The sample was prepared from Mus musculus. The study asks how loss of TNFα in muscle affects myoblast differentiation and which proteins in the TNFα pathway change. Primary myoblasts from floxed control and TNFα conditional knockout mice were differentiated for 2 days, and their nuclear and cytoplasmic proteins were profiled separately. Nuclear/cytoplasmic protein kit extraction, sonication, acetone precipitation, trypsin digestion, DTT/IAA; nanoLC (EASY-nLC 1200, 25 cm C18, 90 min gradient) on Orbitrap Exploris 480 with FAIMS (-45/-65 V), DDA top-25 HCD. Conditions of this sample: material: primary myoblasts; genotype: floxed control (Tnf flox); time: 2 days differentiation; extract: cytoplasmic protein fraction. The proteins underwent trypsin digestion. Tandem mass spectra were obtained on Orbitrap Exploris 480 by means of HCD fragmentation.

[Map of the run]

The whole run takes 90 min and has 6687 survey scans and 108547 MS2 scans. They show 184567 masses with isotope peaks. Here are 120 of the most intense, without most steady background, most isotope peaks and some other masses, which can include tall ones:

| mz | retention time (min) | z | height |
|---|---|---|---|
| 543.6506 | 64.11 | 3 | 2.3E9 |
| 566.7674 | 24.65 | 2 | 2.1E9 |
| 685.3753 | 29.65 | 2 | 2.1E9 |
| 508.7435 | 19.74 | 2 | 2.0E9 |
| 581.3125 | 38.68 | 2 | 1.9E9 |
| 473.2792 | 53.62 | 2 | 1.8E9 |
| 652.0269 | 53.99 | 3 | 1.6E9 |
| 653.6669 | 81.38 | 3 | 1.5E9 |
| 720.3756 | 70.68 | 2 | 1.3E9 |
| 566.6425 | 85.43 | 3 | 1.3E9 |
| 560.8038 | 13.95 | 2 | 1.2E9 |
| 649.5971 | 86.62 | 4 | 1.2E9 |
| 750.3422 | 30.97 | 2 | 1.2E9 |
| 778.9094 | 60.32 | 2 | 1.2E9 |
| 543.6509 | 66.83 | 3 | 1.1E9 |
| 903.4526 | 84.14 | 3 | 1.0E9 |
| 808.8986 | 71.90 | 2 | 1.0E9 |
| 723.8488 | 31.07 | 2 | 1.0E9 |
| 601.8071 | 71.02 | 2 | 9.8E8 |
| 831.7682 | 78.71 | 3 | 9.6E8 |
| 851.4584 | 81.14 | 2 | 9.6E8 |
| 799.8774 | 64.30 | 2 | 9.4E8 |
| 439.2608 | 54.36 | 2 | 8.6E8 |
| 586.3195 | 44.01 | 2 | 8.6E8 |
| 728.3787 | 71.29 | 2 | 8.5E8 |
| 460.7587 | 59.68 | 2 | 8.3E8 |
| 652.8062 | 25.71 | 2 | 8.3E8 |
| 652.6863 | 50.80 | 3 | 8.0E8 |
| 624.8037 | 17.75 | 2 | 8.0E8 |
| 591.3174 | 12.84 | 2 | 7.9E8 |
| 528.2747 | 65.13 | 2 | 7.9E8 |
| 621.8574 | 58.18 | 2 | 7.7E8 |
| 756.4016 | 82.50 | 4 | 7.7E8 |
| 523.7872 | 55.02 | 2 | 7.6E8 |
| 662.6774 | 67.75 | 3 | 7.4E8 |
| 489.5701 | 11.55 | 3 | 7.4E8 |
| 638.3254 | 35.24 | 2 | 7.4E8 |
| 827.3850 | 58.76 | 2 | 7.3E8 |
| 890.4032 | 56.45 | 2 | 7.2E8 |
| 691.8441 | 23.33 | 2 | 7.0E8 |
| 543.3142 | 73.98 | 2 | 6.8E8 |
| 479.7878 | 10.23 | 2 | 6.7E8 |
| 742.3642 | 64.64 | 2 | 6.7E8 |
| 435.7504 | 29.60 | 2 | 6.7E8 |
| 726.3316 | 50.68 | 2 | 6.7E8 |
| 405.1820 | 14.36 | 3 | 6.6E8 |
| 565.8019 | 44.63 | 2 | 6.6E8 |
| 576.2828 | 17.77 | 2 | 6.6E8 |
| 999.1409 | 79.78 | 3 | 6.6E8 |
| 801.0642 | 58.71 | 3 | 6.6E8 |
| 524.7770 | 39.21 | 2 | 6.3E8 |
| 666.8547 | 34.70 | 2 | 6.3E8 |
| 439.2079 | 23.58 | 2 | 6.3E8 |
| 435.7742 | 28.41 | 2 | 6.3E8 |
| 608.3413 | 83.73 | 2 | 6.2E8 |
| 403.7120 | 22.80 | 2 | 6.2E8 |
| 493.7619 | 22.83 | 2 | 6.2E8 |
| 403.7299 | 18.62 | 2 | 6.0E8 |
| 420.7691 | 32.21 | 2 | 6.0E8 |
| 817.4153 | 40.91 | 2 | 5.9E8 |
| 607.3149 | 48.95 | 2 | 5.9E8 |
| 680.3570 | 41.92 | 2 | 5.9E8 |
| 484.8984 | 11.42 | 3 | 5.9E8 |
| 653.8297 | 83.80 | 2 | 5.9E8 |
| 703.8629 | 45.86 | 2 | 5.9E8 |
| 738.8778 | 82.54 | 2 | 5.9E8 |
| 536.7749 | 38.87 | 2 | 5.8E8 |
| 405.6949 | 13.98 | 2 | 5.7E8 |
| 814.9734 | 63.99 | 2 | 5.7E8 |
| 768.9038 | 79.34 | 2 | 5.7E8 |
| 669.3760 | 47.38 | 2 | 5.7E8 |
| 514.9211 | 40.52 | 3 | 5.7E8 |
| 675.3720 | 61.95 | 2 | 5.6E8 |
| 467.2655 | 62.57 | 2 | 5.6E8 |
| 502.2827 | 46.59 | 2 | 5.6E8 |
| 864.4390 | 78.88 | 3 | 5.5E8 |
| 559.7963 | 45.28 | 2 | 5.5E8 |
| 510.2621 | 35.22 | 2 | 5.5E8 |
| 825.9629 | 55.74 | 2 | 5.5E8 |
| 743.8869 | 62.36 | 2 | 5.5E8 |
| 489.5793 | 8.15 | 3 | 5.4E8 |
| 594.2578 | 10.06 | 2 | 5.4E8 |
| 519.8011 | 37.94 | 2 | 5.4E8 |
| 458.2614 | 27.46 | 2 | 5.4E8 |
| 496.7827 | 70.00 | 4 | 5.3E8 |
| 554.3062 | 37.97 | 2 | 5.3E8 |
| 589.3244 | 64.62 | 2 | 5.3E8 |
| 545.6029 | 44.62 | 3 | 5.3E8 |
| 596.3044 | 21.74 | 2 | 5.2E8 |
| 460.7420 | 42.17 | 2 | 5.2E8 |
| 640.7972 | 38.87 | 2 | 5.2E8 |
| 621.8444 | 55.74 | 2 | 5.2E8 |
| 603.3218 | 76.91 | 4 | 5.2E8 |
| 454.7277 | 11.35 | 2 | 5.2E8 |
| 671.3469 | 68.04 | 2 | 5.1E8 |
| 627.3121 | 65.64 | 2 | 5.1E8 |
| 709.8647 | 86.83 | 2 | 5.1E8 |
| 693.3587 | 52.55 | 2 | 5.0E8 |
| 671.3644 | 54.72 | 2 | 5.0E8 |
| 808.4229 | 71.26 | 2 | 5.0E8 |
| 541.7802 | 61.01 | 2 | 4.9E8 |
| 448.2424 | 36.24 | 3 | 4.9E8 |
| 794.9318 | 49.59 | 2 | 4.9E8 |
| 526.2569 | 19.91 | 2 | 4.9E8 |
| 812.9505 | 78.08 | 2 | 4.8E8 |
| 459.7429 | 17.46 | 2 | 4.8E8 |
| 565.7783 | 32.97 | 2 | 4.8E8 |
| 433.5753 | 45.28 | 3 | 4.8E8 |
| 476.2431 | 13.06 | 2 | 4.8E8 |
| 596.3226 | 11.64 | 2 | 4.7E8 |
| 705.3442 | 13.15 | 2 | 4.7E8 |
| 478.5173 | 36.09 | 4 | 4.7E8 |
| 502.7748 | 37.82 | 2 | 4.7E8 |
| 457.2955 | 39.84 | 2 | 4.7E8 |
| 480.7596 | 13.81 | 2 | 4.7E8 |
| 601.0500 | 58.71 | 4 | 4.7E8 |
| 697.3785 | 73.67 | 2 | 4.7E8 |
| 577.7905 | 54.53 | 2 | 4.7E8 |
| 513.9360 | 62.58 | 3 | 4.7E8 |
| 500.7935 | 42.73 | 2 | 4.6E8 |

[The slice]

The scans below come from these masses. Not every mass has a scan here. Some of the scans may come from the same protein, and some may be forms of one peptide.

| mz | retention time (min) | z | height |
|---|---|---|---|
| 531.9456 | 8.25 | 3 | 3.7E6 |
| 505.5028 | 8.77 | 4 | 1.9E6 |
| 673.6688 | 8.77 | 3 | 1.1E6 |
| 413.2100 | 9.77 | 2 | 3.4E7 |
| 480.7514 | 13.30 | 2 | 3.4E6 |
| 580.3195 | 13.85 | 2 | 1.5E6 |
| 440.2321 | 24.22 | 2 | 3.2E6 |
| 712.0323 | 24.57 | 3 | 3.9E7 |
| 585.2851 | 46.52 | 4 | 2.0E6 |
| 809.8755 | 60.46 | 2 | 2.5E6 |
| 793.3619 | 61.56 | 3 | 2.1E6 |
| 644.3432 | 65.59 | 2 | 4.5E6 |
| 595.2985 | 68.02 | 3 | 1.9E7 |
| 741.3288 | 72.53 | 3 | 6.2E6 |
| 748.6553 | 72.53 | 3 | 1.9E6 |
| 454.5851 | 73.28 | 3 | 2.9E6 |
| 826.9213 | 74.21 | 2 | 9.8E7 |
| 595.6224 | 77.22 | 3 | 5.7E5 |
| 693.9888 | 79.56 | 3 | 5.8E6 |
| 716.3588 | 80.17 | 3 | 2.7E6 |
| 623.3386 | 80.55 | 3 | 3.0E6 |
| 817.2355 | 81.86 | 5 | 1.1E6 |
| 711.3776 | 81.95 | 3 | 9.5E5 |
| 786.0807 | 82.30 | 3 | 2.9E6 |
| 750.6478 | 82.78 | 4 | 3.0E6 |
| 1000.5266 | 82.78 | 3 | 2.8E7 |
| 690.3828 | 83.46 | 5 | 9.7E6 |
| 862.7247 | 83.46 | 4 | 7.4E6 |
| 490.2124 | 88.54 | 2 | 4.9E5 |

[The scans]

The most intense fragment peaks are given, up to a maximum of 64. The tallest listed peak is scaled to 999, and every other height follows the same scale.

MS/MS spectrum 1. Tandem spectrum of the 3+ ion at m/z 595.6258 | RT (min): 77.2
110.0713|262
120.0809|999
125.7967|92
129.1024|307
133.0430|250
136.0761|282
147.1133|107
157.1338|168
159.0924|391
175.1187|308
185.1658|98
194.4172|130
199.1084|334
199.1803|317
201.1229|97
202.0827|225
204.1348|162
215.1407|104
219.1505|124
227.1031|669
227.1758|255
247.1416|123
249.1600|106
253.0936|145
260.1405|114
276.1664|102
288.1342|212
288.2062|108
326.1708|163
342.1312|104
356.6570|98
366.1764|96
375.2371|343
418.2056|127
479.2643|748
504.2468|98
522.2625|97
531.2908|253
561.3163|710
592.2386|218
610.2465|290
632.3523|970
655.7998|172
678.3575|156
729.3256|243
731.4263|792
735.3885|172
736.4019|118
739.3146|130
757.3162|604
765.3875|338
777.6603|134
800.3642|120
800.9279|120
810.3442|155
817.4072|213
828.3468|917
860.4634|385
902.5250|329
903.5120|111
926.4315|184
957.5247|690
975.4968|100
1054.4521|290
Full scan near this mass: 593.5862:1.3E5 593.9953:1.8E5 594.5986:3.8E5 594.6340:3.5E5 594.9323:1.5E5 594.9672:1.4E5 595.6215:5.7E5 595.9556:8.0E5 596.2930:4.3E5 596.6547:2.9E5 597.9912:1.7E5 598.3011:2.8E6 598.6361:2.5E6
First choice: N(deam)HIEDFAPEVAWVTR
Est. probability: 98%
Assignments: imm F (120.0809); y5 (632.3523); b7 (828.3468); y6 (731.4263); y8++ (479.2643); y4 (561.3163); y8 (957.5247); int. PE (227.1031); b6 (757.3162); imm W (159.0924); y7 (860.4634); y3 (375.2371); int. PE-CO (199.1084); y1 (175.1187); b5 (610.2465); b9 (1054.4521); imm H (110.0713); a6 (729.3256); b5-H2O (592.2386); int. PEV (326.1708); b7-H2O (810.3442); b2 (253.0936); b6-H2O (739.3146); a7 (800.3642); y2 (276.1664); int. VT (201.1229); b3 (366.1764)

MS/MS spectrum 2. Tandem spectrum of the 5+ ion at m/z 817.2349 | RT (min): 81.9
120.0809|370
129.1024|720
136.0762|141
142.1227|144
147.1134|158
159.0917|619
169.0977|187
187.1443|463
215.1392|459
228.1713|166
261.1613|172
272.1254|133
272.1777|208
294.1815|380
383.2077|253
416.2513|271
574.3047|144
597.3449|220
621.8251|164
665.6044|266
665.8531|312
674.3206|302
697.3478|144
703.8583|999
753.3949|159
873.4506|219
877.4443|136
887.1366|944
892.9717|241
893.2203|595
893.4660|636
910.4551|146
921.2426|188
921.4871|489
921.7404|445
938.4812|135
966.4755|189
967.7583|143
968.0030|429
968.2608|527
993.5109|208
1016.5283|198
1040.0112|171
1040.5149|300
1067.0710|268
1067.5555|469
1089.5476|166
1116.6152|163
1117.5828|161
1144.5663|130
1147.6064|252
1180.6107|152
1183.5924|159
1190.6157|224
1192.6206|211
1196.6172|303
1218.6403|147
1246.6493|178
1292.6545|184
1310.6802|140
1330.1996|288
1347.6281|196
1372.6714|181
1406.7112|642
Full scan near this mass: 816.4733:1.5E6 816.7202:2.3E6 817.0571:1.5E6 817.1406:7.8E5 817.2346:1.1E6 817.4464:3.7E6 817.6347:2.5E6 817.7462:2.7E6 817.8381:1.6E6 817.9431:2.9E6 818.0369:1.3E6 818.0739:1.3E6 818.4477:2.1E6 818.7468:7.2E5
First choice: ITWLAESTHALSIPAVC(cam)VTYEHLITKPVLGKDEDFK
Est. probability: 90%
Assignments: y23+++ (887.1366); y1-H2O (129.1024); imm W (159.0917); a2 (187.1443); b2 (215.1392); y2 (294.1815); imm F (120.0809); y20++ (1196.6172); y23++ (1330.1996); y18++ (1067.0710); y10+++ (383.2077); y10 (1147.6064); b12-H2O (1292.6545); y19++ (1116.6152); y1 (147.1134); y10++ (574.3047); imm Y (136.0762); b12 (1310.6802)

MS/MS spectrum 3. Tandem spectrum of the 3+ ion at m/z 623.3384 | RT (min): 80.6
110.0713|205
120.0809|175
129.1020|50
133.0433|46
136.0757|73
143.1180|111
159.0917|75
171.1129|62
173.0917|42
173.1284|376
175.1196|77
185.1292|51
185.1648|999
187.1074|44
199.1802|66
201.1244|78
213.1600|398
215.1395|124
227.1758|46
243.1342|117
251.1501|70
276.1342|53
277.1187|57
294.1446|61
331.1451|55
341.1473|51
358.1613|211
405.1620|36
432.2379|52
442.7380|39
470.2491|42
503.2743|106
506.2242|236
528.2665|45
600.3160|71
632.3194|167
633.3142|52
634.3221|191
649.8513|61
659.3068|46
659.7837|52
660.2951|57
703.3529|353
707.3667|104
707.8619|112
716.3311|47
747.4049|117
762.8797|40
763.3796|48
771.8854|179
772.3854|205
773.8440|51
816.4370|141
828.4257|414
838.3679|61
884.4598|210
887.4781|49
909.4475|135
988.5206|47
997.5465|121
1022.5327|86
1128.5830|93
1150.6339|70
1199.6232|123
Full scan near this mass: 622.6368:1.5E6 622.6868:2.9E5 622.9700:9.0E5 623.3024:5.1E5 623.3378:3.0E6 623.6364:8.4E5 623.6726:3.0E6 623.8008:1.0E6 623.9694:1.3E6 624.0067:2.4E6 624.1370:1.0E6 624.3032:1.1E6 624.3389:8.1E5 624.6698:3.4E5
First choice: VILEDVAMLHIKPDQF
Est. probability: 99%
Assignments: a2 (185.1648); y14++ (828.4257); b2 (213.1600); y4 (506.2242); int. LED (358.1613); y7 (884.4598); imm H (110.0713); y13++ 13C (772.3854); y5 (634.3221); y13++ (771.8854); imm F (120.0809); int. LE-CO (215.1395); y10 (1199.6232); y8 (997.5465); int. LE (243.1342); y6 (747.4049); y12++ 13C (707.8619); int. VA-CO (143.1180); y12++ (707.3667); y9 (1128.5830); y10++ (600.3160); int. LH (251.1501); int. IL-CO (199.1802); int. VA (171.1129); y11++ (649.8513); y2 (294.1446); y2-NH3 (277.1187); y2-H2O (276.1342); int. PDQ (341.1473); y13-NH3++ (763.3796); int. IL (227.1758); y13-H2O++ (762.8797); y7++ (442.7380)

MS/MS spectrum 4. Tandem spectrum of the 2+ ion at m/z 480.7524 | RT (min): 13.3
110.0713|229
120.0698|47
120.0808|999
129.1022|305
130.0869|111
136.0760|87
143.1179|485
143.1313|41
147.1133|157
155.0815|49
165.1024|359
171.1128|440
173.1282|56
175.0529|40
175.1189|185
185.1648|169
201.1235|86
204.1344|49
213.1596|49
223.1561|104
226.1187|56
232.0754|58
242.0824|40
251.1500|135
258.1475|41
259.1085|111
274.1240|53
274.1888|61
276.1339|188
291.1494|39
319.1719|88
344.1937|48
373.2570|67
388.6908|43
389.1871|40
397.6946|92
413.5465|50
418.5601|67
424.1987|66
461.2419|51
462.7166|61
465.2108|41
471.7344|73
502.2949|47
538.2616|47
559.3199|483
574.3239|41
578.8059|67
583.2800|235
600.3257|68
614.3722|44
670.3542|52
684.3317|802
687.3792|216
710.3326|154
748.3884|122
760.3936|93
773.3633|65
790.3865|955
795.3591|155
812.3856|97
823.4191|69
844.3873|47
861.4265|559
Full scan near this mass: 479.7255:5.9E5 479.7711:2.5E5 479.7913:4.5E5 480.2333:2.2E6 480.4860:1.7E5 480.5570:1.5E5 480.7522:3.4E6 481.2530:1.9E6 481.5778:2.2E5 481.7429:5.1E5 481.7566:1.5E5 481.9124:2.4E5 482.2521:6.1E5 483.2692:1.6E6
First choice: VACQGEVVR
Est. probability: 99%
Assignments: y7 (790.3865); y8 (861.4265); a2 (143.1179); y5 (559.3199); b2 (171.1128); y6 (687.3792); y1 (175.1189); y3 (373.2570); y7-NH3 (773.3633); y2 (274.1888); b3 (274.1240); y6-NH3 (670.3542); y6++ (344.1937); y4 (502.2949)

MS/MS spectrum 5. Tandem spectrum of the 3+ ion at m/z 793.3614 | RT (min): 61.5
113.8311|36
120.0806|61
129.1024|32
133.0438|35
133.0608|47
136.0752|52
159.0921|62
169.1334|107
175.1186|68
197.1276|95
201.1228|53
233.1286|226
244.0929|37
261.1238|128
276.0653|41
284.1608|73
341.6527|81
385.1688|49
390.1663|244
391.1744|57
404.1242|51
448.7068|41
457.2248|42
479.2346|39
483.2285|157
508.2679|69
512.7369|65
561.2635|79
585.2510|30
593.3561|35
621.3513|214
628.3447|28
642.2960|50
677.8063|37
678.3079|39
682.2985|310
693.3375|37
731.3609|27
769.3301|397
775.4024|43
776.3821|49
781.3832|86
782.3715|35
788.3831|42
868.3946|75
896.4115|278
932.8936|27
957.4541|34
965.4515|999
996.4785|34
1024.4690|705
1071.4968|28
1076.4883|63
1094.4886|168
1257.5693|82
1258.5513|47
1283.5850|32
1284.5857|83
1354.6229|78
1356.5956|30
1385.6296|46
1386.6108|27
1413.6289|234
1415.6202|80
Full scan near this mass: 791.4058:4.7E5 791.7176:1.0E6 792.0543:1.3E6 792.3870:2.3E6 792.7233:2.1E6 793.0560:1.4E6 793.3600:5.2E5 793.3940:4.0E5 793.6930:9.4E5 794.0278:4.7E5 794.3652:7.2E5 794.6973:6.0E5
First choice: RGFFIC(cam)DQPYEPVSPYSC(cam)R
Est. probability: 99%
Assignments: y8 (965.4515); b8 (1024.4690); y6 (769.3301); y5 (682.2985); b7 (896.4115); int. PYE (390.1663); b11 (1413.6289); int. PY-CO (233.1286); b5 (621.3513); y9 (1094.4886); y8++ (483.2285); int. PY (261.1238); int. PV-CO (169.1334); int. PV (197.1276); b6 (781.3832); b10 (1284.5857); y10 (1257.5693); y5++ (341.6527); b9++ (561.2635); y11 (1354.6229); y7 (868.3946); int. PVS (284.1608); b4 (508.2679); y1 (175.1186); b8++ (512.7369); y9-H2O (1076.4883); imm F (120.0806); imm Y (136.0752); int. C(cam)DQ (404.1242); y6++ (385.1688); a11 (1385.6296); int. C(cam)D (276.0653); b7++ (448.7068); y11++ 13C (678.3079); y11++ (677.8063); int. DQ (244.0929); imm C(cam) (133.0438); a5 (593.3561); a8 (996.4785); y4 (585.2510)

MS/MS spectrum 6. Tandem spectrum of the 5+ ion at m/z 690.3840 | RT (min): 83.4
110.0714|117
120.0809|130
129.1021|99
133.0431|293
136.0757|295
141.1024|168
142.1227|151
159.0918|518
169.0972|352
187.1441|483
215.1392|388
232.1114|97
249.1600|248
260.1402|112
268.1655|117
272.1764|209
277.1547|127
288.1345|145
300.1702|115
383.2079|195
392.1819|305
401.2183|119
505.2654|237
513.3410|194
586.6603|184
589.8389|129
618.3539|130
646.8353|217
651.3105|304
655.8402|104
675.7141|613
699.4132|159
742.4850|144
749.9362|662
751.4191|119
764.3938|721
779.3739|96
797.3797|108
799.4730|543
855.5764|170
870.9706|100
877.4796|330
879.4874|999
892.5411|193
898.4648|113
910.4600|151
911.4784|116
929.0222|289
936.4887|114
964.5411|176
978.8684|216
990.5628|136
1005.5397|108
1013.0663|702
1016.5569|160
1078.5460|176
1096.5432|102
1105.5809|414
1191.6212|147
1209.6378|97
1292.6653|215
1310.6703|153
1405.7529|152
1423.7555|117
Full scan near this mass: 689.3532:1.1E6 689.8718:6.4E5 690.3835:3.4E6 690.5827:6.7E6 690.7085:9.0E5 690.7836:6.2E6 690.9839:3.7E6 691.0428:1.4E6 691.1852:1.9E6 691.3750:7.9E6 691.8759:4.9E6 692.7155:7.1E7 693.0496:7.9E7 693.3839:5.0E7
Against scan 2, this peptide measures about 634.25 Da lighter. Shared peaks include that scan's b2 and b12. Moved by the same mass, divided by the ion's charge: that scan's y10 to 513.3410 (y5 here), y18++ to 749.9362 (y13++ here), y19++ to 799.4730 (y14++ here), y20++ to 879.4874 (y15++ here), y23++ to 1013.0663 (y18++ here).
First choice: ITWLAESTHALSIPAVC(cam)VTYEHLITKPVLGK
Est. probability: 99%
Assignments: y15++ (879.4874); y18++ (1013.0663); y13++ (749.9362); y18+++ (675.7141); y14++ (799.4730); imm W (159.0918); a2 (187.1441); b2 (215.1392); int. PA (169.0972); imm Y (136.0757); imm C(cam) (133.0431); y16++ (929.0222); b12-H2O++ (646.8353); y27+++ (978.8684); b12-H2O (1292.6653); int. WL-CO (272.1764); b3-H2O (383.2079); y5 (513.3410); y15+++ (586.6603); y17++ (964.5411); y8 (855.5764); int. PA-CO (141.1024); y28+++ (1016.5569); y12++ (699.4132); b12 (1310.6703); b13-H2O (1405.7529); int. TW (288.1345); y7 (742.4850); b3 (401.2183); imm H (110.0714); b13 (1423.7555); int. PAV (268.1655); int. WL (300.1702); b25+++ (936.4887); int. TW-CO (260.1402); b12++ (655.8402); y15-NH3++ (870.9706); y1-H2O (129.1021)

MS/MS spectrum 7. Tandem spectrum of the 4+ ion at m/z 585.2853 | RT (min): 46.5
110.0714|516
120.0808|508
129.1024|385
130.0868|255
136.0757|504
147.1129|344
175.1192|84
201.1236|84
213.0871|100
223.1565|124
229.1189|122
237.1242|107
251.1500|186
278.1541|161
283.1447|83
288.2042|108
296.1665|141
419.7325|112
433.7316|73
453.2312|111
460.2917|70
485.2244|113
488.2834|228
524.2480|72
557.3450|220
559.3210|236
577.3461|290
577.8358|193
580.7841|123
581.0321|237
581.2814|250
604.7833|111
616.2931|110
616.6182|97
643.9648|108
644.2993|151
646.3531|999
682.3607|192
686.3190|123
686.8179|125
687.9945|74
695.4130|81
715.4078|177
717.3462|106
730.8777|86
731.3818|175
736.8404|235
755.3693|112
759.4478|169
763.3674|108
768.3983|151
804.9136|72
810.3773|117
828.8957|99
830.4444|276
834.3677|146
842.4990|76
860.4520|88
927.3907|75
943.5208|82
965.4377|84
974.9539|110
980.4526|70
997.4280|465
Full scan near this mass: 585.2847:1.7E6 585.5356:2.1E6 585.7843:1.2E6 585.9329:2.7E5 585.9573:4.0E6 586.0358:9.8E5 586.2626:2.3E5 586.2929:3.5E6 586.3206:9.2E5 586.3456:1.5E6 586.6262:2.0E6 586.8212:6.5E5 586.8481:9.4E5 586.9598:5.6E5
First choice: HIKPDQFTYTSDHFETIMK
Est. probability: 99%
Assignments: imm H (110.0714); imm F (120.0808); imm Y (136.0757); y1-H2O (129.1024); y1 (147.1129); y1-NH3 (130.0868); precursor-NH3++++ 13C (581.2814); precursor-NH3++++ (581.0321); y12++ (736.8404); b2 (251.1500); y2 (278.1541); y6 (768.3983); b5++ (296.1665); y11++ 13C (686.8179); a2 (223.1565); precursor-H2O++++ (580.7841); y11++ (686.3190); y13++ (810.3773); y10++ (604.7833); y7++ (453.2312); b15+++ (616.2931); b12++ (717.3462); b16-H2O++ (965.4377); b7++ (433.7316); b13+++ (524.2480); y16++ (980.4526)

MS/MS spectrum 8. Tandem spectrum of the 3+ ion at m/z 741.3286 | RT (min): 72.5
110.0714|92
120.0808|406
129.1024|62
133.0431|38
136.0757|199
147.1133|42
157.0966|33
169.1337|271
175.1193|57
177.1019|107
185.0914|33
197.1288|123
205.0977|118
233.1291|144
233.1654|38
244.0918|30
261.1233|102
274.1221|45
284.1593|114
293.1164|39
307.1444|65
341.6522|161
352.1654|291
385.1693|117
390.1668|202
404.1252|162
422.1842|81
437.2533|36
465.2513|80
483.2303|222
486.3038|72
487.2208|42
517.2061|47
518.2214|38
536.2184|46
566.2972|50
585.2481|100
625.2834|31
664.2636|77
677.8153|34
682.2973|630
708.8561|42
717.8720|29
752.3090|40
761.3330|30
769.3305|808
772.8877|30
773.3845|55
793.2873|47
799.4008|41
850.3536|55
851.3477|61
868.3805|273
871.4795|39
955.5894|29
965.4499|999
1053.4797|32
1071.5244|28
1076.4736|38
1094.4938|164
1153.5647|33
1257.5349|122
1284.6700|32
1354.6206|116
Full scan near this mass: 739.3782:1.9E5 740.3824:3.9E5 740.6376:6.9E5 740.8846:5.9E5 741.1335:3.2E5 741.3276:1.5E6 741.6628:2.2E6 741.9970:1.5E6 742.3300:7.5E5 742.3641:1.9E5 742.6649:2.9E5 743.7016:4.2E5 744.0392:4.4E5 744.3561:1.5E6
Relative to scan 5, the neutral mass is about 156.10 Da lighter. The peaks in common include scan 5's y5++, y6, y6++, y8, y8++, y9, y11 and y11++. Moved by the same mass: that scan's b4 to 352.1654 (b3 here), b5 to 465.2513 (b4 here), b6 to 625.2834 (b5 here), b8 to 868.3805 (b7 here), b11 to 1257.5349 (b10 here).
First choice: GFFIC(cam)DQPYEPVSPYSC(cam)R
Est. probability: 99%
Assignments: y8 (965.4499); y6 (769.3305); y5 (682.2973); imm F (120.0808); b3 (352.1654); b7 (868.3805); int. PV-CO (169.1337); y8++ (483.2303); int. PYE (390.1668); imm Y (136.0757); y9 (1094.4938); int. C(cam)DQ (404.1252); y5++ (341.6522); int. PY-CO (233.1291); int. PV (197.1288); b10 (1257.5349); b2 (205.0977); y6++ (385.1693); y11 (1354.6206); int. PVS (284.1593); a2 (177.1019); int. PY (261.1233); y4 (585.2481); y3 (422.1842); b4 (465.2513); b7-NH3 (851.3477); y1 (175.1193); b7-H2O (850.3536); int. IC(cam)DQ (517.2061); int. FIC(cam)D (536.2184); int. IC(cam) (274.1221); int. PYEP (487.2208); y6-NH3 (752.3090); int. YE (293.1164); imm C(cam) (133.0431); y9-H2O (1076.4736); a4 (437.2533); y11++ (677.8153); int. SP-CO (157.0966); int. SP (185.0914); b5 (625.2834); int. DQ (244.0918)

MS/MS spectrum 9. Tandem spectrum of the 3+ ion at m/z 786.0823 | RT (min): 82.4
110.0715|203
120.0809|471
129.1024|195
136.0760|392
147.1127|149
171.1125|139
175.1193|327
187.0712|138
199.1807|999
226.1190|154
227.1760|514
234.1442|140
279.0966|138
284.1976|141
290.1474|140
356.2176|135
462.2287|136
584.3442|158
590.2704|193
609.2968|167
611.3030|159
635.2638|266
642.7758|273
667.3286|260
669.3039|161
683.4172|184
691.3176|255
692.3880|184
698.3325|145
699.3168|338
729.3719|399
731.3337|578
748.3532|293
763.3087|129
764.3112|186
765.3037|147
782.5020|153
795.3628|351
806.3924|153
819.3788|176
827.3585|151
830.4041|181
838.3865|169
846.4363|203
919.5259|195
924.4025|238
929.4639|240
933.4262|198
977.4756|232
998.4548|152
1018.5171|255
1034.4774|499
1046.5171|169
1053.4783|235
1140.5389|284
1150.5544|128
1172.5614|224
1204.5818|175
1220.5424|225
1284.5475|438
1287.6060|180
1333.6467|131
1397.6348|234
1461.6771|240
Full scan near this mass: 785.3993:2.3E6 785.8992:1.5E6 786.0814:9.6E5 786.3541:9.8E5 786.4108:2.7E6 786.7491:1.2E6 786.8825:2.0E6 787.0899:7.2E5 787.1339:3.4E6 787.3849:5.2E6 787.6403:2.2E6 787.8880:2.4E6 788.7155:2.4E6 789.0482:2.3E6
First choice: VASVQVVVIPC(cam)GITNALSEEDR
Est. probability: 99%
Assignments: y13++ (731.3337); y9 (1034.4774); y20+++ (729.3719); y1 (175.1193); y6 (748.3532); y5 (635.2638); y13 (1461.6771); y8 (933.4262); b7 (683.4172); y7 (819.3788); y11 (1204.5818); b6 (584.3442); y2 (290.1474); b2 (171.1125)
Apparently also in the isolation window: LLEMNLMHAPQVADAILGNQM(ox)FTHYDR (4+), giving b2 (227.1760); b3 (356.2176); y4 (590.2704); y5 (691.3176); y6 (838.3865); y10 (1284.5475); y11 (1397.6348)

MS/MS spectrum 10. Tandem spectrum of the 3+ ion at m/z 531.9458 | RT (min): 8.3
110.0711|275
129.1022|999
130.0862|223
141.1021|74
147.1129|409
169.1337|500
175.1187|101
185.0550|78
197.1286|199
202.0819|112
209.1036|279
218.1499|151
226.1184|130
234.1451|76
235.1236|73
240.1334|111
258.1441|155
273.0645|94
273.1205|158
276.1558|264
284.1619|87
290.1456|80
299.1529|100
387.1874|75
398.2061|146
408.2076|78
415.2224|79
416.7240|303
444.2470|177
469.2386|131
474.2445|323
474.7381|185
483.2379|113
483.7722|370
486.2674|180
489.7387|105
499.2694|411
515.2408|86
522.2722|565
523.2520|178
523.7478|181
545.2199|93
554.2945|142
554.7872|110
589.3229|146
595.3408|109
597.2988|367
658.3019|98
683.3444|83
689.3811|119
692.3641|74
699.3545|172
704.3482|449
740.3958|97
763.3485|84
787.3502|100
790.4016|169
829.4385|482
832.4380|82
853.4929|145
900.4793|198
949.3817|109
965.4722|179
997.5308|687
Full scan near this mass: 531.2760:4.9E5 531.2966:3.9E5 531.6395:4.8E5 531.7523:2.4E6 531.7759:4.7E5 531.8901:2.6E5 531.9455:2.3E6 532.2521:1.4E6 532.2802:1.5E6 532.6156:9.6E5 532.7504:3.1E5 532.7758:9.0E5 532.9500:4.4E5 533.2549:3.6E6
First choice: PVSNAQPAGAEKPEAK
Est. probability: 99%
Assignments: y1-H2O (129.1022); y10 (997.5308); a2 (169.1337); y8 (829.4385); y10++ (499.2694); y1 (147.1129); b6 (597.2988); y1-NH3 (130.0862); b2 (197.1286); y9 (900.4793); y4 (444.2470); y14++ (699.3545); int. SNA (273.1205); y2 (218.1499); b4 (398.2061); y11-H2O++ (554.2945); b5 (469.2386); int. PAG (226.1184); y11-NH3++ (554.7872); b3 (284.1619); y8++ (415.2224)

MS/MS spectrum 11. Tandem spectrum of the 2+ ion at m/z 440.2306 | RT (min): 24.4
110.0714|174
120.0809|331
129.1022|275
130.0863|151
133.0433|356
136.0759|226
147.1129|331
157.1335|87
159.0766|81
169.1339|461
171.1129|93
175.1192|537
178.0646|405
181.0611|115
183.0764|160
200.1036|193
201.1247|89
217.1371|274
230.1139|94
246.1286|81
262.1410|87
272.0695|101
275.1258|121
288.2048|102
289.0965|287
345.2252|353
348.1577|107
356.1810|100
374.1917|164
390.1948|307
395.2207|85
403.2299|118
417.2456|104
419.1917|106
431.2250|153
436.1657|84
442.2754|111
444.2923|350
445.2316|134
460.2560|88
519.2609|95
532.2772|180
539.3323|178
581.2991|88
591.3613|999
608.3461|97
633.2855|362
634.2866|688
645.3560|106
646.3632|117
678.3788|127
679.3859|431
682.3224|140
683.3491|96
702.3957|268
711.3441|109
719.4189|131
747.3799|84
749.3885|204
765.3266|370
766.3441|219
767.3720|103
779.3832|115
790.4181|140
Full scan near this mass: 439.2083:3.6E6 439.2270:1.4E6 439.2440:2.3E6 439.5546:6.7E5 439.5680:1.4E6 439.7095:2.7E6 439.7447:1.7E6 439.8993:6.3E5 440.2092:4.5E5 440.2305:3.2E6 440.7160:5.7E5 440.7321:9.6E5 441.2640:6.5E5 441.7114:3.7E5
First choice: C(cam)QFVAVR
Est. probability: 98%
Assignments: y5 (591.3613); y1 (175.1192); a1 (133.0433); y3 (345.2252); y4 (444.2923); imm F (120.0809); b2 (289.0965); y6-NH3 (702.3957); precursor-H2O++ (431.2250); y6 (719.4189); b2-NH3 (272.0695); b3 (436.1657)

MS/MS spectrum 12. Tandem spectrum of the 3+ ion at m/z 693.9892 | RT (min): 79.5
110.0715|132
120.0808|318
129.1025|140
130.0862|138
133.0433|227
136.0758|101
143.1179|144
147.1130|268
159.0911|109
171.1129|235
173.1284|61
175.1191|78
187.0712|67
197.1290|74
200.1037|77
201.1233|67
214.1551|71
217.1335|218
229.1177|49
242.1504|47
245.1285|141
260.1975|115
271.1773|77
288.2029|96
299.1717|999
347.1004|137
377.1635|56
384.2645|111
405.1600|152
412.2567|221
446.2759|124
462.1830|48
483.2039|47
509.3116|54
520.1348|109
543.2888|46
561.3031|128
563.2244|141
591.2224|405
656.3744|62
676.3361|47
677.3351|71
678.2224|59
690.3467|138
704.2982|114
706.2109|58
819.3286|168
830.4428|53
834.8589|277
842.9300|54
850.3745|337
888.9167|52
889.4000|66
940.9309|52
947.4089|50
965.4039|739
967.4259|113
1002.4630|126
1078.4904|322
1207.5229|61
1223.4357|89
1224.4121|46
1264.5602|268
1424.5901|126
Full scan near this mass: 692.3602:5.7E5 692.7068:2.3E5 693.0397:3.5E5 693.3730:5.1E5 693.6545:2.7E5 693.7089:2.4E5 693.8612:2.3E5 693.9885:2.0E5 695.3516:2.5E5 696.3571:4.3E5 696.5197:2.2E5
First choice: VAQIPFC(cam)GEIDC(cam)EDWIK
Est. probability: 99%
Assignments: b3 (299.1717); y7 (965.4039); int. PFC(cam)GE (591.2224); y6 (850.3745); y8 (1078.4904); imm F (120.0808); y13++ (834.8589); y1 (147.1130); y10 (1264.5602); b2 (171.1129); imm C(cam) (133.0433); b4 (412.2567); int. PF-CO (217.1335); int. PFC(cam) (405.1600); a2 (143.1179); int. PF (245.1285); y1-H2O (129.1025); y1-NH3 (130.0862); y5 (690.3467); int. C(cam)GE (347.1004); y4 (561.3031); b9 (1002.4630); y11 (1424.5901); y3 (446.2759); y2 (260.1975); imm W (159.0911); int. DC(cam)ED (520.1348); a3 (271.1773); int. AQ (200.1037); int. QI-CO (214.1551); int. ID-CO (201.1233); int. GE (187.0712); b6 (656.3744); y9 (1207.5229); b5 (509.3116); int. ID (229.1177); int. PFC(cam)G (462.1830); int. QI (242.1504); y7++ (483.2039); y4-H2O (543.2888)

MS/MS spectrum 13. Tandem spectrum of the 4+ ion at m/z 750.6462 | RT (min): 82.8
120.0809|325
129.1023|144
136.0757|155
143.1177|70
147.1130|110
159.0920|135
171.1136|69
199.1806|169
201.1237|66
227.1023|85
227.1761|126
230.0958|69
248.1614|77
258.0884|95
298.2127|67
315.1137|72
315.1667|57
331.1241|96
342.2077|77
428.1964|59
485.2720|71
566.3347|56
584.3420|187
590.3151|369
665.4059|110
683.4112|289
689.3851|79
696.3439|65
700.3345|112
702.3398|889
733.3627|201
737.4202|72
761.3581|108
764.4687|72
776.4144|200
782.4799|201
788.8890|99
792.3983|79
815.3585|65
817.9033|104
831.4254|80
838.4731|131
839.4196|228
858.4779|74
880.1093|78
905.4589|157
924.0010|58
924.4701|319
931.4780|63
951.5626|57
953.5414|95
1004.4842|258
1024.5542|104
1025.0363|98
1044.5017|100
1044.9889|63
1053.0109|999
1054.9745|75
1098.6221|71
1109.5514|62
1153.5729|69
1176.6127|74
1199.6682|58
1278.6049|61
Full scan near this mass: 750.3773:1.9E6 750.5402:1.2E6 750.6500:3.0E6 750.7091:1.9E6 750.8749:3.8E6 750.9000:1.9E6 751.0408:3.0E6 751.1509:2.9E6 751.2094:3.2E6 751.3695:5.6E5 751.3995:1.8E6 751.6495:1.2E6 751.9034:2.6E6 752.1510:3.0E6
Against scan 9, this peptide measures about 643.33 Da heavier. Shared peaks include scan 9's b2, b6 and b7. Shifted by that mass, divided by the ion's charge: scan 9's y5 to 1278.6049 (y11 here), y13++ to 1053.0109 (y19++ here).
First choice: VASVQVVVIPC(cam)GITNALSEEDREALMAK
Est. probability: 90%
Assignments: y19++ (1053.0109); y19+++ (702.3398); y17++ (924.4701); b7 (683.4112); y18++ (1004.4842); y15++ (839.4196); b8 (782.4799); b6 (584.3420); y1-H2O (129.1023); y1 (147.1130); b7-H2O (665.4059); y14++ (788.8890); int. PC(cam)G (315.1137); b8-H2O (764.4687); b5 (485.2720); a2 (143.1177); b2 (171.1136); int. VVV (298.2127); y2-NH3 (201.1237); y12++ (696.3439); y20++ (1109.5514); y11 (1278.6049); int. IPC(cam)G (428.1964); int. SVQ (315.1667); b6-H2O (566.3347)

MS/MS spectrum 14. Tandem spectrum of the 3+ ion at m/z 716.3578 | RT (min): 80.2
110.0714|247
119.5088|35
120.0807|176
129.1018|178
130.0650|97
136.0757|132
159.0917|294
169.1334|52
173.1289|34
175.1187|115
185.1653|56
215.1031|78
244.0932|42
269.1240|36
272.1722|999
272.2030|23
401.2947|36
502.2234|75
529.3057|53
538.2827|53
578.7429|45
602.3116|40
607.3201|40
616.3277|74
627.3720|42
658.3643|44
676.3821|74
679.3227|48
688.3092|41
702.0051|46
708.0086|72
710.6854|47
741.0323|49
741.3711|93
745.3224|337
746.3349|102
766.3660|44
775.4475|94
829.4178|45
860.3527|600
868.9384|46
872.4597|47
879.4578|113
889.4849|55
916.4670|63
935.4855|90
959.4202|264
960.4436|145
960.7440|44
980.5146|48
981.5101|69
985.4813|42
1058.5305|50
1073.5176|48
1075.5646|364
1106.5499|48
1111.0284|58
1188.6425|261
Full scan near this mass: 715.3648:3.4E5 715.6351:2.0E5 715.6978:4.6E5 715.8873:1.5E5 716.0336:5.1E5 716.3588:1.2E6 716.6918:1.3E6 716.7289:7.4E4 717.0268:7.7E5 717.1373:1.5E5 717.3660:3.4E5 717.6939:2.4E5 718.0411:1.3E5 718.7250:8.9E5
First choice: KLTWFVNEGLVDGWDDPR
Est. probability: 99%
Assignments: y2 (272.1722); y7 (860.3527); b9 (1075.5646); y6 (745.3224); imm W (159.0917); y8 (959.4202); b10 (1188.6425); imm F (120.0807); y1 (175.1187); b6 (775.4475); int. VD (215.1031); y4 (502.2234); b5 (676.3821); b7 (889.4849); b9++ (538.2827); b4 (529.3057); b9-NH3 (1058.5305); precursor-NH3+++ (710.6854); b7-NH3 (872.4597); b5-H2O (658.3643); int. NE (244.0932); y5 (688.3092)

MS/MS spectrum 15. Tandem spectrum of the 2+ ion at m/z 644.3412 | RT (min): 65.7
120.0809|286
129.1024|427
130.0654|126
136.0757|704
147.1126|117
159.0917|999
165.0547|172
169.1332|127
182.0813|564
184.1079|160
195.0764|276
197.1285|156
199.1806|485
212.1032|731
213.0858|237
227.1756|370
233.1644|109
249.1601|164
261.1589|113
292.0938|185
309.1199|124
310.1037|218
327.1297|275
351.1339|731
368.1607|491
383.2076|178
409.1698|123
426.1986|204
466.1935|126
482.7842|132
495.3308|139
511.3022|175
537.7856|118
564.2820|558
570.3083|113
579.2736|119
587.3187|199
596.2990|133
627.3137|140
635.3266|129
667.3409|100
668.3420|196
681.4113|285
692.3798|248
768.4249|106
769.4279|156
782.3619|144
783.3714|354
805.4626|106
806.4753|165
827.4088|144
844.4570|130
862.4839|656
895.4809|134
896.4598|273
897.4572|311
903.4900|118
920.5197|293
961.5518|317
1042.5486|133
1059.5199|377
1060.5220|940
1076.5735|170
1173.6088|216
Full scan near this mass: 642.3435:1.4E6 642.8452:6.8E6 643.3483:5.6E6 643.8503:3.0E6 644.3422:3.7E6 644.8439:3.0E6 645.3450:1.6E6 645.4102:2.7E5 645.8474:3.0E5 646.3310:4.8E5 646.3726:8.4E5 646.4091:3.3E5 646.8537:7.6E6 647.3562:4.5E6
First choice: NPDVGLKPVWY
Est. probability: 99%
Assignments: imm W (159.0917); b2 (212.1032); imm Y (136.0757); y7 (862.4839); y1 (182.0813); y4 (564.2820); y2 (368.1607); y8 (961.5518); b9 (920.5197); b2-NH3 (195.0764); b3 (327.1297); y5 (692.3798); int. PD (213.0858); b3-NH3 (310.1037); b4 (426.1986); y10++ (587.3187); int. PVW (383.2076); int. KPVW (511.3022); y9 (1076.5735); a2 (184.1079); int. PV (197.1285); b6 (596.2990); int. PV-CO (169.1332); b5-NH3 (466.1935); b3-H2O (309.1199); b4-NH3 (409.1698); b6-NH3 (579.2736); b9-NH3 (903.4900); y6 (805.4626)

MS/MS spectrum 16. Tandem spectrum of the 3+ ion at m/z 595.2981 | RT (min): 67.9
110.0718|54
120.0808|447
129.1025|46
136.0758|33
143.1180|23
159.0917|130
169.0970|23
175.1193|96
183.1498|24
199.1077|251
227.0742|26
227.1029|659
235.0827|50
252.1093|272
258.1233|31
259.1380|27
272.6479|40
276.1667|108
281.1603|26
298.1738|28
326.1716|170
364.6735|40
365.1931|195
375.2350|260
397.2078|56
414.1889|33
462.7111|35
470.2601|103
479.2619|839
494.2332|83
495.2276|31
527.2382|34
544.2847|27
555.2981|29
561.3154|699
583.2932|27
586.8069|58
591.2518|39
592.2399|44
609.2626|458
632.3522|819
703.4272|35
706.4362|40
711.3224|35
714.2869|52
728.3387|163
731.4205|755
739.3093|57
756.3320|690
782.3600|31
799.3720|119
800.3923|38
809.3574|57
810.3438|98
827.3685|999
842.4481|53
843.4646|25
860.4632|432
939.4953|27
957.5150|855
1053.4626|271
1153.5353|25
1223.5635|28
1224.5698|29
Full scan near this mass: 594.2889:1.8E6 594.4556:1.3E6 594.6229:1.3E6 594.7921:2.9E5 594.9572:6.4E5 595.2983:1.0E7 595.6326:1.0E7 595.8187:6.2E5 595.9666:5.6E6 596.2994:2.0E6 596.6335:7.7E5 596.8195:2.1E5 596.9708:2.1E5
Relative to scan 1, the neutral mass is about 0.98 Da lighter. Recurring here: that scan's y2, y3, y4, y5, y6, y7, y8 and y8++. Moved by the same mass: that scan's b2 to 252.1093, b3 to 365.1931, b5 to 609.2626, b6 to 756.3320, b7 to 827.3685.
First choice: NHIEDFAPEVAWVTR
Est. probability: 99%
Assignments: b7 (827.3685); y8 (957.5150); y8++ (479.2619); y5 (632.3522); y6 (731.4205); y4 (561.3154); b6 (756.3320); int. PE (227.1029); b5 (609.2626); imm F (120.0808); y7 (860.4632); b2 (252.1093); b9 (1053.4626); y3 (375.2350); int. PE-CO (199.1077); b3 (365.1931); int. PEV (326.1716); a6 (728.3387); imm W (159.0917); a7 (799.3720); y2 (276.1667); y8-H2O++ (470.2601); b7-NH3 (810.3438); y1 (175.1193); b4 (494.2332); b6-NH3 (739.3093); b7-H2O (809.3574); int. APEV (397.2078); imm H (110.0718); y7-H2O (842.4481); b2-NH3 (235.0827); b5-NH3 (592.2399); y4-NH3++ (272.6479); b5-H2O (591.2518); b8++ (462.7111); b9++ (527.2382); b7++ (414.1889); int. AW (258.1233); b11 13C (1224.5698); b11 (1223.5635); y2-NH3 (259.1380); y4-NH3 (544.2847); y4++ (281.1603); int. AP (169.0970)

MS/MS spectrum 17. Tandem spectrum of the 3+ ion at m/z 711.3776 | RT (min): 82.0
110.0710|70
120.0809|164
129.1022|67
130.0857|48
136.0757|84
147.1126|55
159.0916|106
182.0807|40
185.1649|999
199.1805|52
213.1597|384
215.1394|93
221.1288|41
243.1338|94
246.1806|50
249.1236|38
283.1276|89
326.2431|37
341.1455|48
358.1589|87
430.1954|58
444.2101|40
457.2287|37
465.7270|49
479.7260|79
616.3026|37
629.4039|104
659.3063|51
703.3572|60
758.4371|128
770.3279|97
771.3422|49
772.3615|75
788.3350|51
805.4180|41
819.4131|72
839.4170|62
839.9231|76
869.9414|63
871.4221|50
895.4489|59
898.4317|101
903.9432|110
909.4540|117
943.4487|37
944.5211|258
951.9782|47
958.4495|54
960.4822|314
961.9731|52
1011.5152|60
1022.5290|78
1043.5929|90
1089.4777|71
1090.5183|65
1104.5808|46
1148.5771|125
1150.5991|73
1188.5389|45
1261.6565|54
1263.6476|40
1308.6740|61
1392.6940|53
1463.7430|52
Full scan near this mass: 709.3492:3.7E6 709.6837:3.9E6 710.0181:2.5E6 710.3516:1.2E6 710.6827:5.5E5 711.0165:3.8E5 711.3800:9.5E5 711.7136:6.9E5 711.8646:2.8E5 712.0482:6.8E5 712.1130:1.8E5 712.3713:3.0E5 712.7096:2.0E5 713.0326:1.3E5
Against scan 3, this peptide measures about 264.12 Da heavier. The peaks in common include scan 3's b2. Moved by the same mass: scan 3's y4 to 770.3279 (y6 here), y5 to 898.4317 (y7 here), y6 to 1011.5152 (y8 here), y7 to 1148.5771 (y9 here), y8 to 1261.6565 (y10 here).
First choice: VILEDVAMLHIKPDQFTY
Est. probability: 99%
Assignments: a2 (185.1649); b2 (213.1597); y16++ (960.4822); imm F (120.0809); y9 (1148.5771); y15++ (903.9432); y7 (898.4317); y6 (770.3279); int. LE (243.1338); int. LE-CO (215.1394); y2 (283.1276); int. LED (358.1589); imm Y (136.0757); y14++ 13C (839.9231); imm H (110.0710); y14++ (839.4170); y8 (1011.5152); y3 (430.1954); y10 (1261.6565); y11 (1392.6940); y12 (1463.7430); int. PDQ (341.1455); y16-NH3++ (951.9782); int. FT-CO (221.1288); y1 (182.0807); int. FT (249.1236); b3 (326.2431); int. LEDV (457.2287)

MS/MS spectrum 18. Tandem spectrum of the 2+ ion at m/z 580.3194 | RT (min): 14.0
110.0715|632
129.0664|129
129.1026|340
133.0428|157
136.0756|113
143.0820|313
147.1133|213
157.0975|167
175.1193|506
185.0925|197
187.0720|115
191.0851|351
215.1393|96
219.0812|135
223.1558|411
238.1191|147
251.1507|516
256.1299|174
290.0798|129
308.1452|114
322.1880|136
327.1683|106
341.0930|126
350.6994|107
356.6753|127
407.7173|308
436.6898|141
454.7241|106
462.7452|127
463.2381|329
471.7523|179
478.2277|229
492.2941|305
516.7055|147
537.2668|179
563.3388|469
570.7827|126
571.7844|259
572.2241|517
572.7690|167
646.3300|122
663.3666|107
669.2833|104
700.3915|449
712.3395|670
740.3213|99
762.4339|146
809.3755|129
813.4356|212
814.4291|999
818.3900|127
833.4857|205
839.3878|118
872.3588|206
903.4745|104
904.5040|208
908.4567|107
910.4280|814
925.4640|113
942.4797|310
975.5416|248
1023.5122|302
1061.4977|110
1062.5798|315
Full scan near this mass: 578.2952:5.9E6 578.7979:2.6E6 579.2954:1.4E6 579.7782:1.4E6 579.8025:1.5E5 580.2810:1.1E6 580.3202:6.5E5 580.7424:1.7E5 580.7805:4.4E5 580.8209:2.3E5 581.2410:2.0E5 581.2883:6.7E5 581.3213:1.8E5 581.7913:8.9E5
First choice: PSAAAVQTVSTK
Est. probability: 99%
Assignments: y1-H2O (129.1026); y11 (1062.5798); y10 (975.5416); y1 (147.1133); y9 (904.5040); y8 (833.4857); b2 (185.0925); b3 (256.1299); a2 (157.0975); b3-H2O (238.1191); y7 (762.4339); y6-NH3 (646.3300); y6 (663.3666); b4 (327.1683)

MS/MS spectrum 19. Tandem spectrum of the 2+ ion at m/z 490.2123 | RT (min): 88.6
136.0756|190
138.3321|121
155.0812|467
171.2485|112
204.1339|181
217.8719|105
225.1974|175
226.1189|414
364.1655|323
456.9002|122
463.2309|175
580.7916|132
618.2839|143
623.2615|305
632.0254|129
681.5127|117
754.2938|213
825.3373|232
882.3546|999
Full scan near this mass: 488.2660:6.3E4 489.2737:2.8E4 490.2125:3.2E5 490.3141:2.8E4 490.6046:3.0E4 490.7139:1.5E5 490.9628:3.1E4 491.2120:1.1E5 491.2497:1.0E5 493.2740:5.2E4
First choice: PGAMC(cam)VC(cam)GK
Est. probability: 99%
Assignments: y8 (882.3546); b2 (155.0812); b3 (226.1189); y3 (364.1655); y5 (623.2615); y7 (825.3373); y6 (754.2938); y2 (204.1339); y4 (463.2309)

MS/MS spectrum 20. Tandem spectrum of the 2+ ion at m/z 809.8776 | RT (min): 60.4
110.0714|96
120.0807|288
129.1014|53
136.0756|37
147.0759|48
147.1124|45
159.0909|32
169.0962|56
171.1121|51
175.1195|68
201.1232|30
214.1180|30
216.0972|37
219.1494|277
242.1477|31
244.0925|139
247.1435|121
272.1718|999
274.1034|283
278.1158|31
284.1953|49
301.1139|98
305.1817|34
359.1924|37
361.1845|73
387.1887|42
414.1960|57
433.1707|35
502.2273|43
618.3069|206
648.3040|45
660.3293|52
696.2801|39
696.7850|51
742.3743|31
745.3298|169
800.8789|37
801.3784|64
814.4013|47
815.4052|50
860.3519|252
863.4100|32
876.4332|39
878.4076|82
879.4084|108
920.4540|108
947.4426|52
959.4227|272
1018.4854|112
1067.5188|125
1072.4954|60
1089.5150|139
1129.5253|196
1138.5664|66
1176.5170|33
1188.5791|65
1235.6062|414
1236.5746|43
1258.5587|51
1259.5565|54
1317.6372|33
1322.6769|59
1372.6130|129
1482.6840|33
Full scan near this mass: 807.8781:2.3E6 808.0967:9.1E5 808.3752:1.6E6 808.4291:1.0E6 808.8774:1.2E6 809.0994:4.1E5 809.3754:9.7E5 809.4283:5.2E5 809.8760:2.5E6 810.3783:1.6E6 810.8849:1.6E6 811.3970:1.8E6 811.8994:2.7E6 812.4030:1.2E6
Against scan 14, the neutral mass is about 528.31 Da lighter. The peaks in common include scan 14's y1, y2, y4, y6, y7 and y8. Moved by the same mass: scan 14's b6 to 247.1435 (b2 here), b10 to 660.3293 (b6 here).
First choice: FVNEGLVDGWDDPR
Est. probability: 99%
Assignments: y2 (272.1718); imm F (120.0807); a2 (219.1494); y8 (959.4227); y7 (860.3519); y10 (1129.5253); y6 (745.3298); int. NE (244.0925); y12 (1372.6130); b2 (247.1435); int. NEG (301.1139); b3 (361.1845); y1 (175.1195); precursor-NH3++ (801.3784); y9 (1072.4954); int. NEGL (414.1960); y11 13C (1259.5565); b6 (660.3293); y11 (1258.5587); int. GL (171.1121); y4 (502.2273); precursor-H2O++ (800.8789); int. NE-CO (216.0972); imm W (159.0909); b7-NH3 (742.3743); int. VN (214.1180)

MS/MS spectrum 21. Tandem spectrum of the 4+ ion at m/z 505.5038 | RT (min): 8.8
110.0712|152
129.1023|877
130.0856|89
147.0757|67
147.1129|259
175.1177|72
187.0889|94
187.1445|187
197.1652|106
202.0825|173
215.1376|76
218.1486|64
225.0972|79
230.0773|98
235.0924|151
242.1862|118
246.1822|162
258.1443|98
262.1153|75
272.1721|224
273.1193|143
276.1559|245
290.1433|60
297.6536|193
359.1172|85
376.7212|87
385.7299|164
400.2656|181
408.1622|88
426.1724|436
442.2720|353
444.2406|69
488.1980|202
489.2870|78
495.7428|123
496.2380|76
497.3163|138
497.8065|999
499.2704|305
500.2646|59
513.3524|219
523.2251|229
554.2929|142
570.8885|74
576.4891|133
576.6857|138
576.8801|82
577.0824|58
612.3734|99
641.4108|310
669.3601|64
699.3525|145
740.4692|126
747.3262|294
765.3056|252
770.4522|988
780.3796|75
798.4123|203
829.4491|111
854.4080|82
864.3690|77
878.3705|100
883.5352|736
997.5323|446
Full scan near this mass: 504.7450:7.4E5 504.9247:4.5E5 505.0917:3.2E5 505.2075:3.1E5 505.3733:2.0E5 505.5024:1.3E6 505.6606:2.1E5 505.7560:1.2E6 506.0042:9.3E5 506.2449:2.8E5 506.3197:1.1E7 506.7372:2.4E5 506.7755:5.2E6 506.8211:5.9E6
Relative to scan 10, the neutral mass is about 425.17 Da heavier. The peaks in common include that scan's y1, y2, y4, y8, y10, y10++ and y14++.
First choice: SHSNPVSNAQPAGAEKPEAK
Est. probability: 99%
Assignments: y1-H2O (129.1023); y10 (997.5323); b4 (426.1724); y10++ (499.2704); y1 (147.1129); b5 (523.2251); imm H (110.0712); y14++ (699.3525); int. SNA (273.1193); y11-H2O++ (554.2929); y8 (829.4491); y7+++ (258.1443); y1-NH3 (130.0856); b4-H2O (408.1622); b2 (225.0972); b5++ (262.1153); y4 (444.2406); y2 (218.1486)

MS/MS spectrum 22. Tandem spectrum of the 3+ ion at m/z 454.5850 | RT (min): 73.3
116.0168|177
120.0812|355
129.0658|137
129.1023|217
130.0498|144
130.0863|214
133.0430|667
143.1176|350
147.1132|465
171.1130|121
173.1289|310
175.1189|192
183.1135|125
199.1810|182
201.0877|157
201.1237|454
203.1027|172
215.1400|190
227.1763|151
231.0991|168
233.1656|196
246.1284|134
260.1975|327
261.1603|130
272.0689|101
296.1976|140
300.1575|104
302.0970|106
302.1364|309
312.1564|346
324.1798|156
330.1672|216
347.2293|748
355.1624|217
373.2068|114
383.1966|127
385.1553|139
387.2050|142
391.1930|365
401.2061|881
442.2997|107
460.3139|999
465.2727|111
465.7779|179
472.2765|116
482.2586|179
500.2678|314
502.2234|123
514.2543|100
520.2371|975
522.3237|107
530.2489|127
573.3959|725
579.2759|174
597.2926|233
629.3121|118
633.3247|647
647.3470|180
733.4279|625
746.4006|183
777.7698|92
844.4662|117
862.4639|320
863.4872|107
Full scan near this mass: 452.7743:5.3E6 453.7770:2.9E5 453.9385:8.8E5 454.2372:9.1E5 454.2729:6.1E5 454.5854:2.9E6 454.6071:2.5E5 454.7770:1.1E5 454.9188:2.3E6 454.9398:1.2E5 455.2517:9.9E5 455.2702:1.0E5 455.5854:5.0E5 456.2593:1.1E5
First choice: VTEAVEC(cam)LLSLK
Est. probability: 99%
Assignments: y4 (460.3139); b4 (401.2061); y3 (347.2293); y5 (573.3959); imm C(cam) (133.0430); y6 (733.4279); y1 (147.1132); b2 (201.1237); int. AV-CO (143.1176); b3-H2O (312.1564); y2 (260.1975); y7 (862.4639); b5 (500.2678); a2 (173.1289); int. TEA (302.1364); y1-H2O (129.1023); b3 (330.1672); y1-NH3 (130.0863); int. LL-CO (199.1810); b5-H2O (482.2586); int. TE-CO (203.1027); int. TE (231.0991); int. EA (201.0877); int. LL (227.1763); int. C(cam)LL (387.2050); b4-H2O (383.1966); b2-H2O (183.1135); int. AV (171.1130); b6 (629.3121); y7-H2O (844.4662); a5 (472.2765); a4 (373.2068); y4-H2O (442.2997); int. EAV (300.1575)

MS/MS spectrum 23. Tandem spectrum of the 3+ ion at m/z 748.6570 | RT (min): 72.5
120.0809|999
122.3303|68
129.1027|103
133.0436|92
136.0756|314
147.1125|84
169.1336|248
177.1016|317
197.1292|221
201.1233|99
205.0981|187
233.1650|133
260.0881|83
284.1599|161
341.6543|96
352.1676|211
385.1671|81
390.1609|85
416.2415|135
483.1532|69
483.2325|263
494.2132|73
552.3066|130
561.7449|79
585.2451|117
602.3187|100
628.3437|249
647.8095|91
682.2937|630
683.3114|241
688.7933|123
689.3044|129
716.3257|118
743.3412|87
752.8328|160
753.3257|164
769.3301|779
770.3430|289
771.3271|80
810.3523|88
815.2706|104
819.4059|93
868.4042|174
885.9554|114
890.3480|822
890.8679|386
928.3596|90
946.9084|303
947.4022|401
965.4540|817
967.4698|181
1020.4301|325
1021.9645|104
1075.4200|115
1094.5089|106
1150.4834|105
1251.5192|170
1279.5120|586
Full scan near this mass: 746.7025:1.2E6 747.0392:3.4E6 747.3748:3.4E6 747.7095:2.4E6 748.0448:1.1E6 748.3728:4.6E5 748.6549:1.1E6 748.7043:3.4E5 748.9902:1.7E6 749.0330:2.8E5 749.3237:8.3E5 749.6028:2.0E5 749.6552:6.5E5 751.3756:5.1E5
First choice: not identified

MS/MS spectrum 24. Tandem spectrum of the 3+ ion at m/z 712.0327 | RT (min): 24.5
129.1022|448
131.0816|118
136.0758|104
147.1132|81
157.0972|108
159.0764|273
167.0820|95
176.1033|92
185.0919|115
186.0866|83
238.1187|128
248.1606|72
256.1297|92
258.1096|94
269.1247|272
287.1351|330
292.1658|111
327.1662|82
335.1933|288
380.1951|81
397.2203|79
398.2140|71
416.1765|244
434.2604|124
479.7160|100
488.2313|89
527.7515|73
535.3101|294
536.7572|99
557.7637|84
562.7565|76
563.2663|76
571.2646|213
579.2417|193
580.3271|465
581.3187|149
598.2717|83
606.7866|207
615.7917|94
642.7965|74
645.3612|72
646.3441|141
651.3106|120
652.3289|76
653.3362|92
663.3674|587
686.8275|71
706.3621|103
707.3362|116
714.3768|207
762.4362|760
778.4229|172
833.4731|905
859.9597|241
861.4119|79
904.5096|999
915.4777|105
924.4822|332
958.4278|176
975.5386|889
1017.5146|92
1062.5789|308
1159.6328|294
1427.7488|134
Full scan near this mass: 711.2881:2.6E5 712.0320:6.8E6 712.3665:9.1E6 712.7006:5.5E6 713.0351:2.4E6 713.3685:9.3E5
Compared with scan 18, this peptide measures about 974.45 Da heavier. Shared peaks include scan 18's y1, y6, y7, y8, y9, y10 and y11.
First choice: TGQEYKPGNPSAAAVQTVSTK
Est. probability: 99%
Assignments: y9 (904.5096); y8 (833.4731); y10 (975.5386); y7 (762.4362); y6 (663.3674); y1-H2O (129.1022); y18++ (924.4822); b3 (287.1351); y11 (1062.5789); y5 (535.3101); y12 (1159.6328); y3 (335.1933); b2 (159.0764); b3-H2O (269.1247); b4 (416.1765); y17++ (859.9597); b11-H2O++ (571.2646); b12-H2O++ (606.7866); y15++ (714.3768); b5 (579.2417); b9-NH3 (958.4278); y16++ (778.4229); y6-NH3 (646.3441); y15 (1427.7488); int. PSA-H2O (238.1187); y4 (434.2604); b13++ (651.3106); a2 (131.0816); b6 (707.3362); int. PS (185.0919); int. YK (292.1658); int. PS-CO (157.0972); y18-H2O++ (915.4777); imm Y (136.0758); precursor-NH3+++ (706.3621); b9-NH3++ (479.7160); b10++ (536.7572); int. PS-H2O (167.0820); b12++ (615.7917); int. QE (258.1096); int. PSA (256.1297); b9++ (488.2313); int. GQ (186.0866); int. PSAA (327.1662); y1 (147.1132); int. KPGN (397.2203); b8 (861.4119); b13-NH3++ (642.7965); b10-H2O++ (527.7515); y2 (248.1606); y6-H2O (645.3612); b14++ (686.8275)

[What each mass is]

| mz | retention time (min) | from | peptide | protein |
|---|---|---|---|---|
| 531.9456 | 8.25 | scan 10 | PVSNAQPAGAEKPEAK | Eprs1 |
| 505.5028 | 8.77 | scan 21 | SHSNPVSNAQPAGAEKPEAK | Eprs1 |
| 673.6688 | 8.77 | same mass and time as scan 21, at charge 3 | SHSNPVSNAQPAGAEKPEAK | Eprs1 |
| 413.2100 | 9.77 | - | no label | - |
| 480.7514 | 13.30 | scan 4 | VACQGEVVR | Eprs1 |
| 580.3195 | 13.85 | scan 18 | PSAAAVQTVSTK | Eprs1 |
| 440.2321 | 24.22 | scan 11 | C(cam)QFVAVR | Eprs1 |
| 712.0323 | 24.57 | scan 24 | TGQEYKPGNPSAAAVQTVSTK | Eprs1 |
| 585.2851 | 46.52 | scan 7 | HIKPDQFTYTSDHFETIMK | Eprs1 |
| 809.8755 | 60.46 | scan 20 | FVNEGLVDGWDDPR | Eprs1 |
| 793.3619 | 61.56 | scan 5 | RGFFIC(cam)DQPYEPVSPYSC(cam)R | Eprs1 |
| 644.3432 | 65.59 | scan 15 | NPDVGLKPVWY | Eprs1 |
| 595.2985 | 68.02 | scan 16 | NHIEDFAPEVAWVTR | Eprs1 |
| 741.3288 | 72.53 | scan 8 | GFFIC(cam)DQPYEPVSPYSC(cam)R | Eprs1 |
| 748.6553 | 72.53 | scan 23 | no label | - |
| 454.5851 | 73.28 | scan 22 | VTEAVEC(cam)LLSLK | Eprs1 |
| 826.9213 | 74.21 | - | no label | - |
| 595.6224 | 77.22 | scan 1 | N(deam)HIEDFAPEVAWVTR | Eprs1 |
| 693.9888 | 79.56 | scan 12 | VAQIPFC(cam)GEIDC(cam)EDWIK | Eprs1 |
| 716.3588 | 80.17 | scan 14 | KLTWFVNEGLVDGWDDPR | Eprs1 |
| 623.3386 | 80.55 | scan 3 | VILEDVAMLHIKPDQF | Eprs1 |
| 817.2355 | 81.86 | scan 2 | ITWLAESTHALSIPAVC(cam)VTYEHLITKPVLGKDEDFK | Eprs1 |
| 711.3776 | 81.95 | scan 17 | VILEDVAMLHIKPDQFTY | Eprs1 |
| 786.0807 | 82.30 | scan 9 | VASVQVVVIPC(cam)GITNALSEEDR | Eprs1 |
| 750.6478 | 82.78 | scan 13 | VASVQVVVIPC(cam)GITNALSEEDREALMAK | Eprs1 |
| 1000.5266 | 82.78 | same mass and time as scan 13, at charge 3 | VASVQVVVIPC(cam)GITNALSEEDREALMAK | Eprs1 |
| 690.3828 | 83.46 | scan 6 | ITWLAESTHALSIPAVC(cam)VTYEHLITKPVLGK | Eprs1 |
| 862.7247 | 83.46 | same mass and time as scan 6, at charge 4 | ITWLAESTHALSIPAVC(cam)VTYEHLITKPVLGK | Eprs1 |
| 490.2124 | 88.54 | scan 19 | PGAMC(cam)VC(cam)GK | Eprs1 |

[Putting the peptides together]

- Scans 1, 2, 3, 4, 5, 6, 7, 8, 9, 10, 11, 12, 13, 14, 15, 16, 17, 18, 19, 20, 21, 22 and 24: 22 peptides of Bifunctional glutamate/proline--tRNA ligase (Eprs1, Q8CGC7). These scans cover residues 251-278, 437-454, 536-546, 607-642, 675-693, 795-815, 850-861, 883-902, 908-916, 1092-1106, 1299-1326, 1377-1383, 1442-1458 and 1491-1499 of its 1512 residues.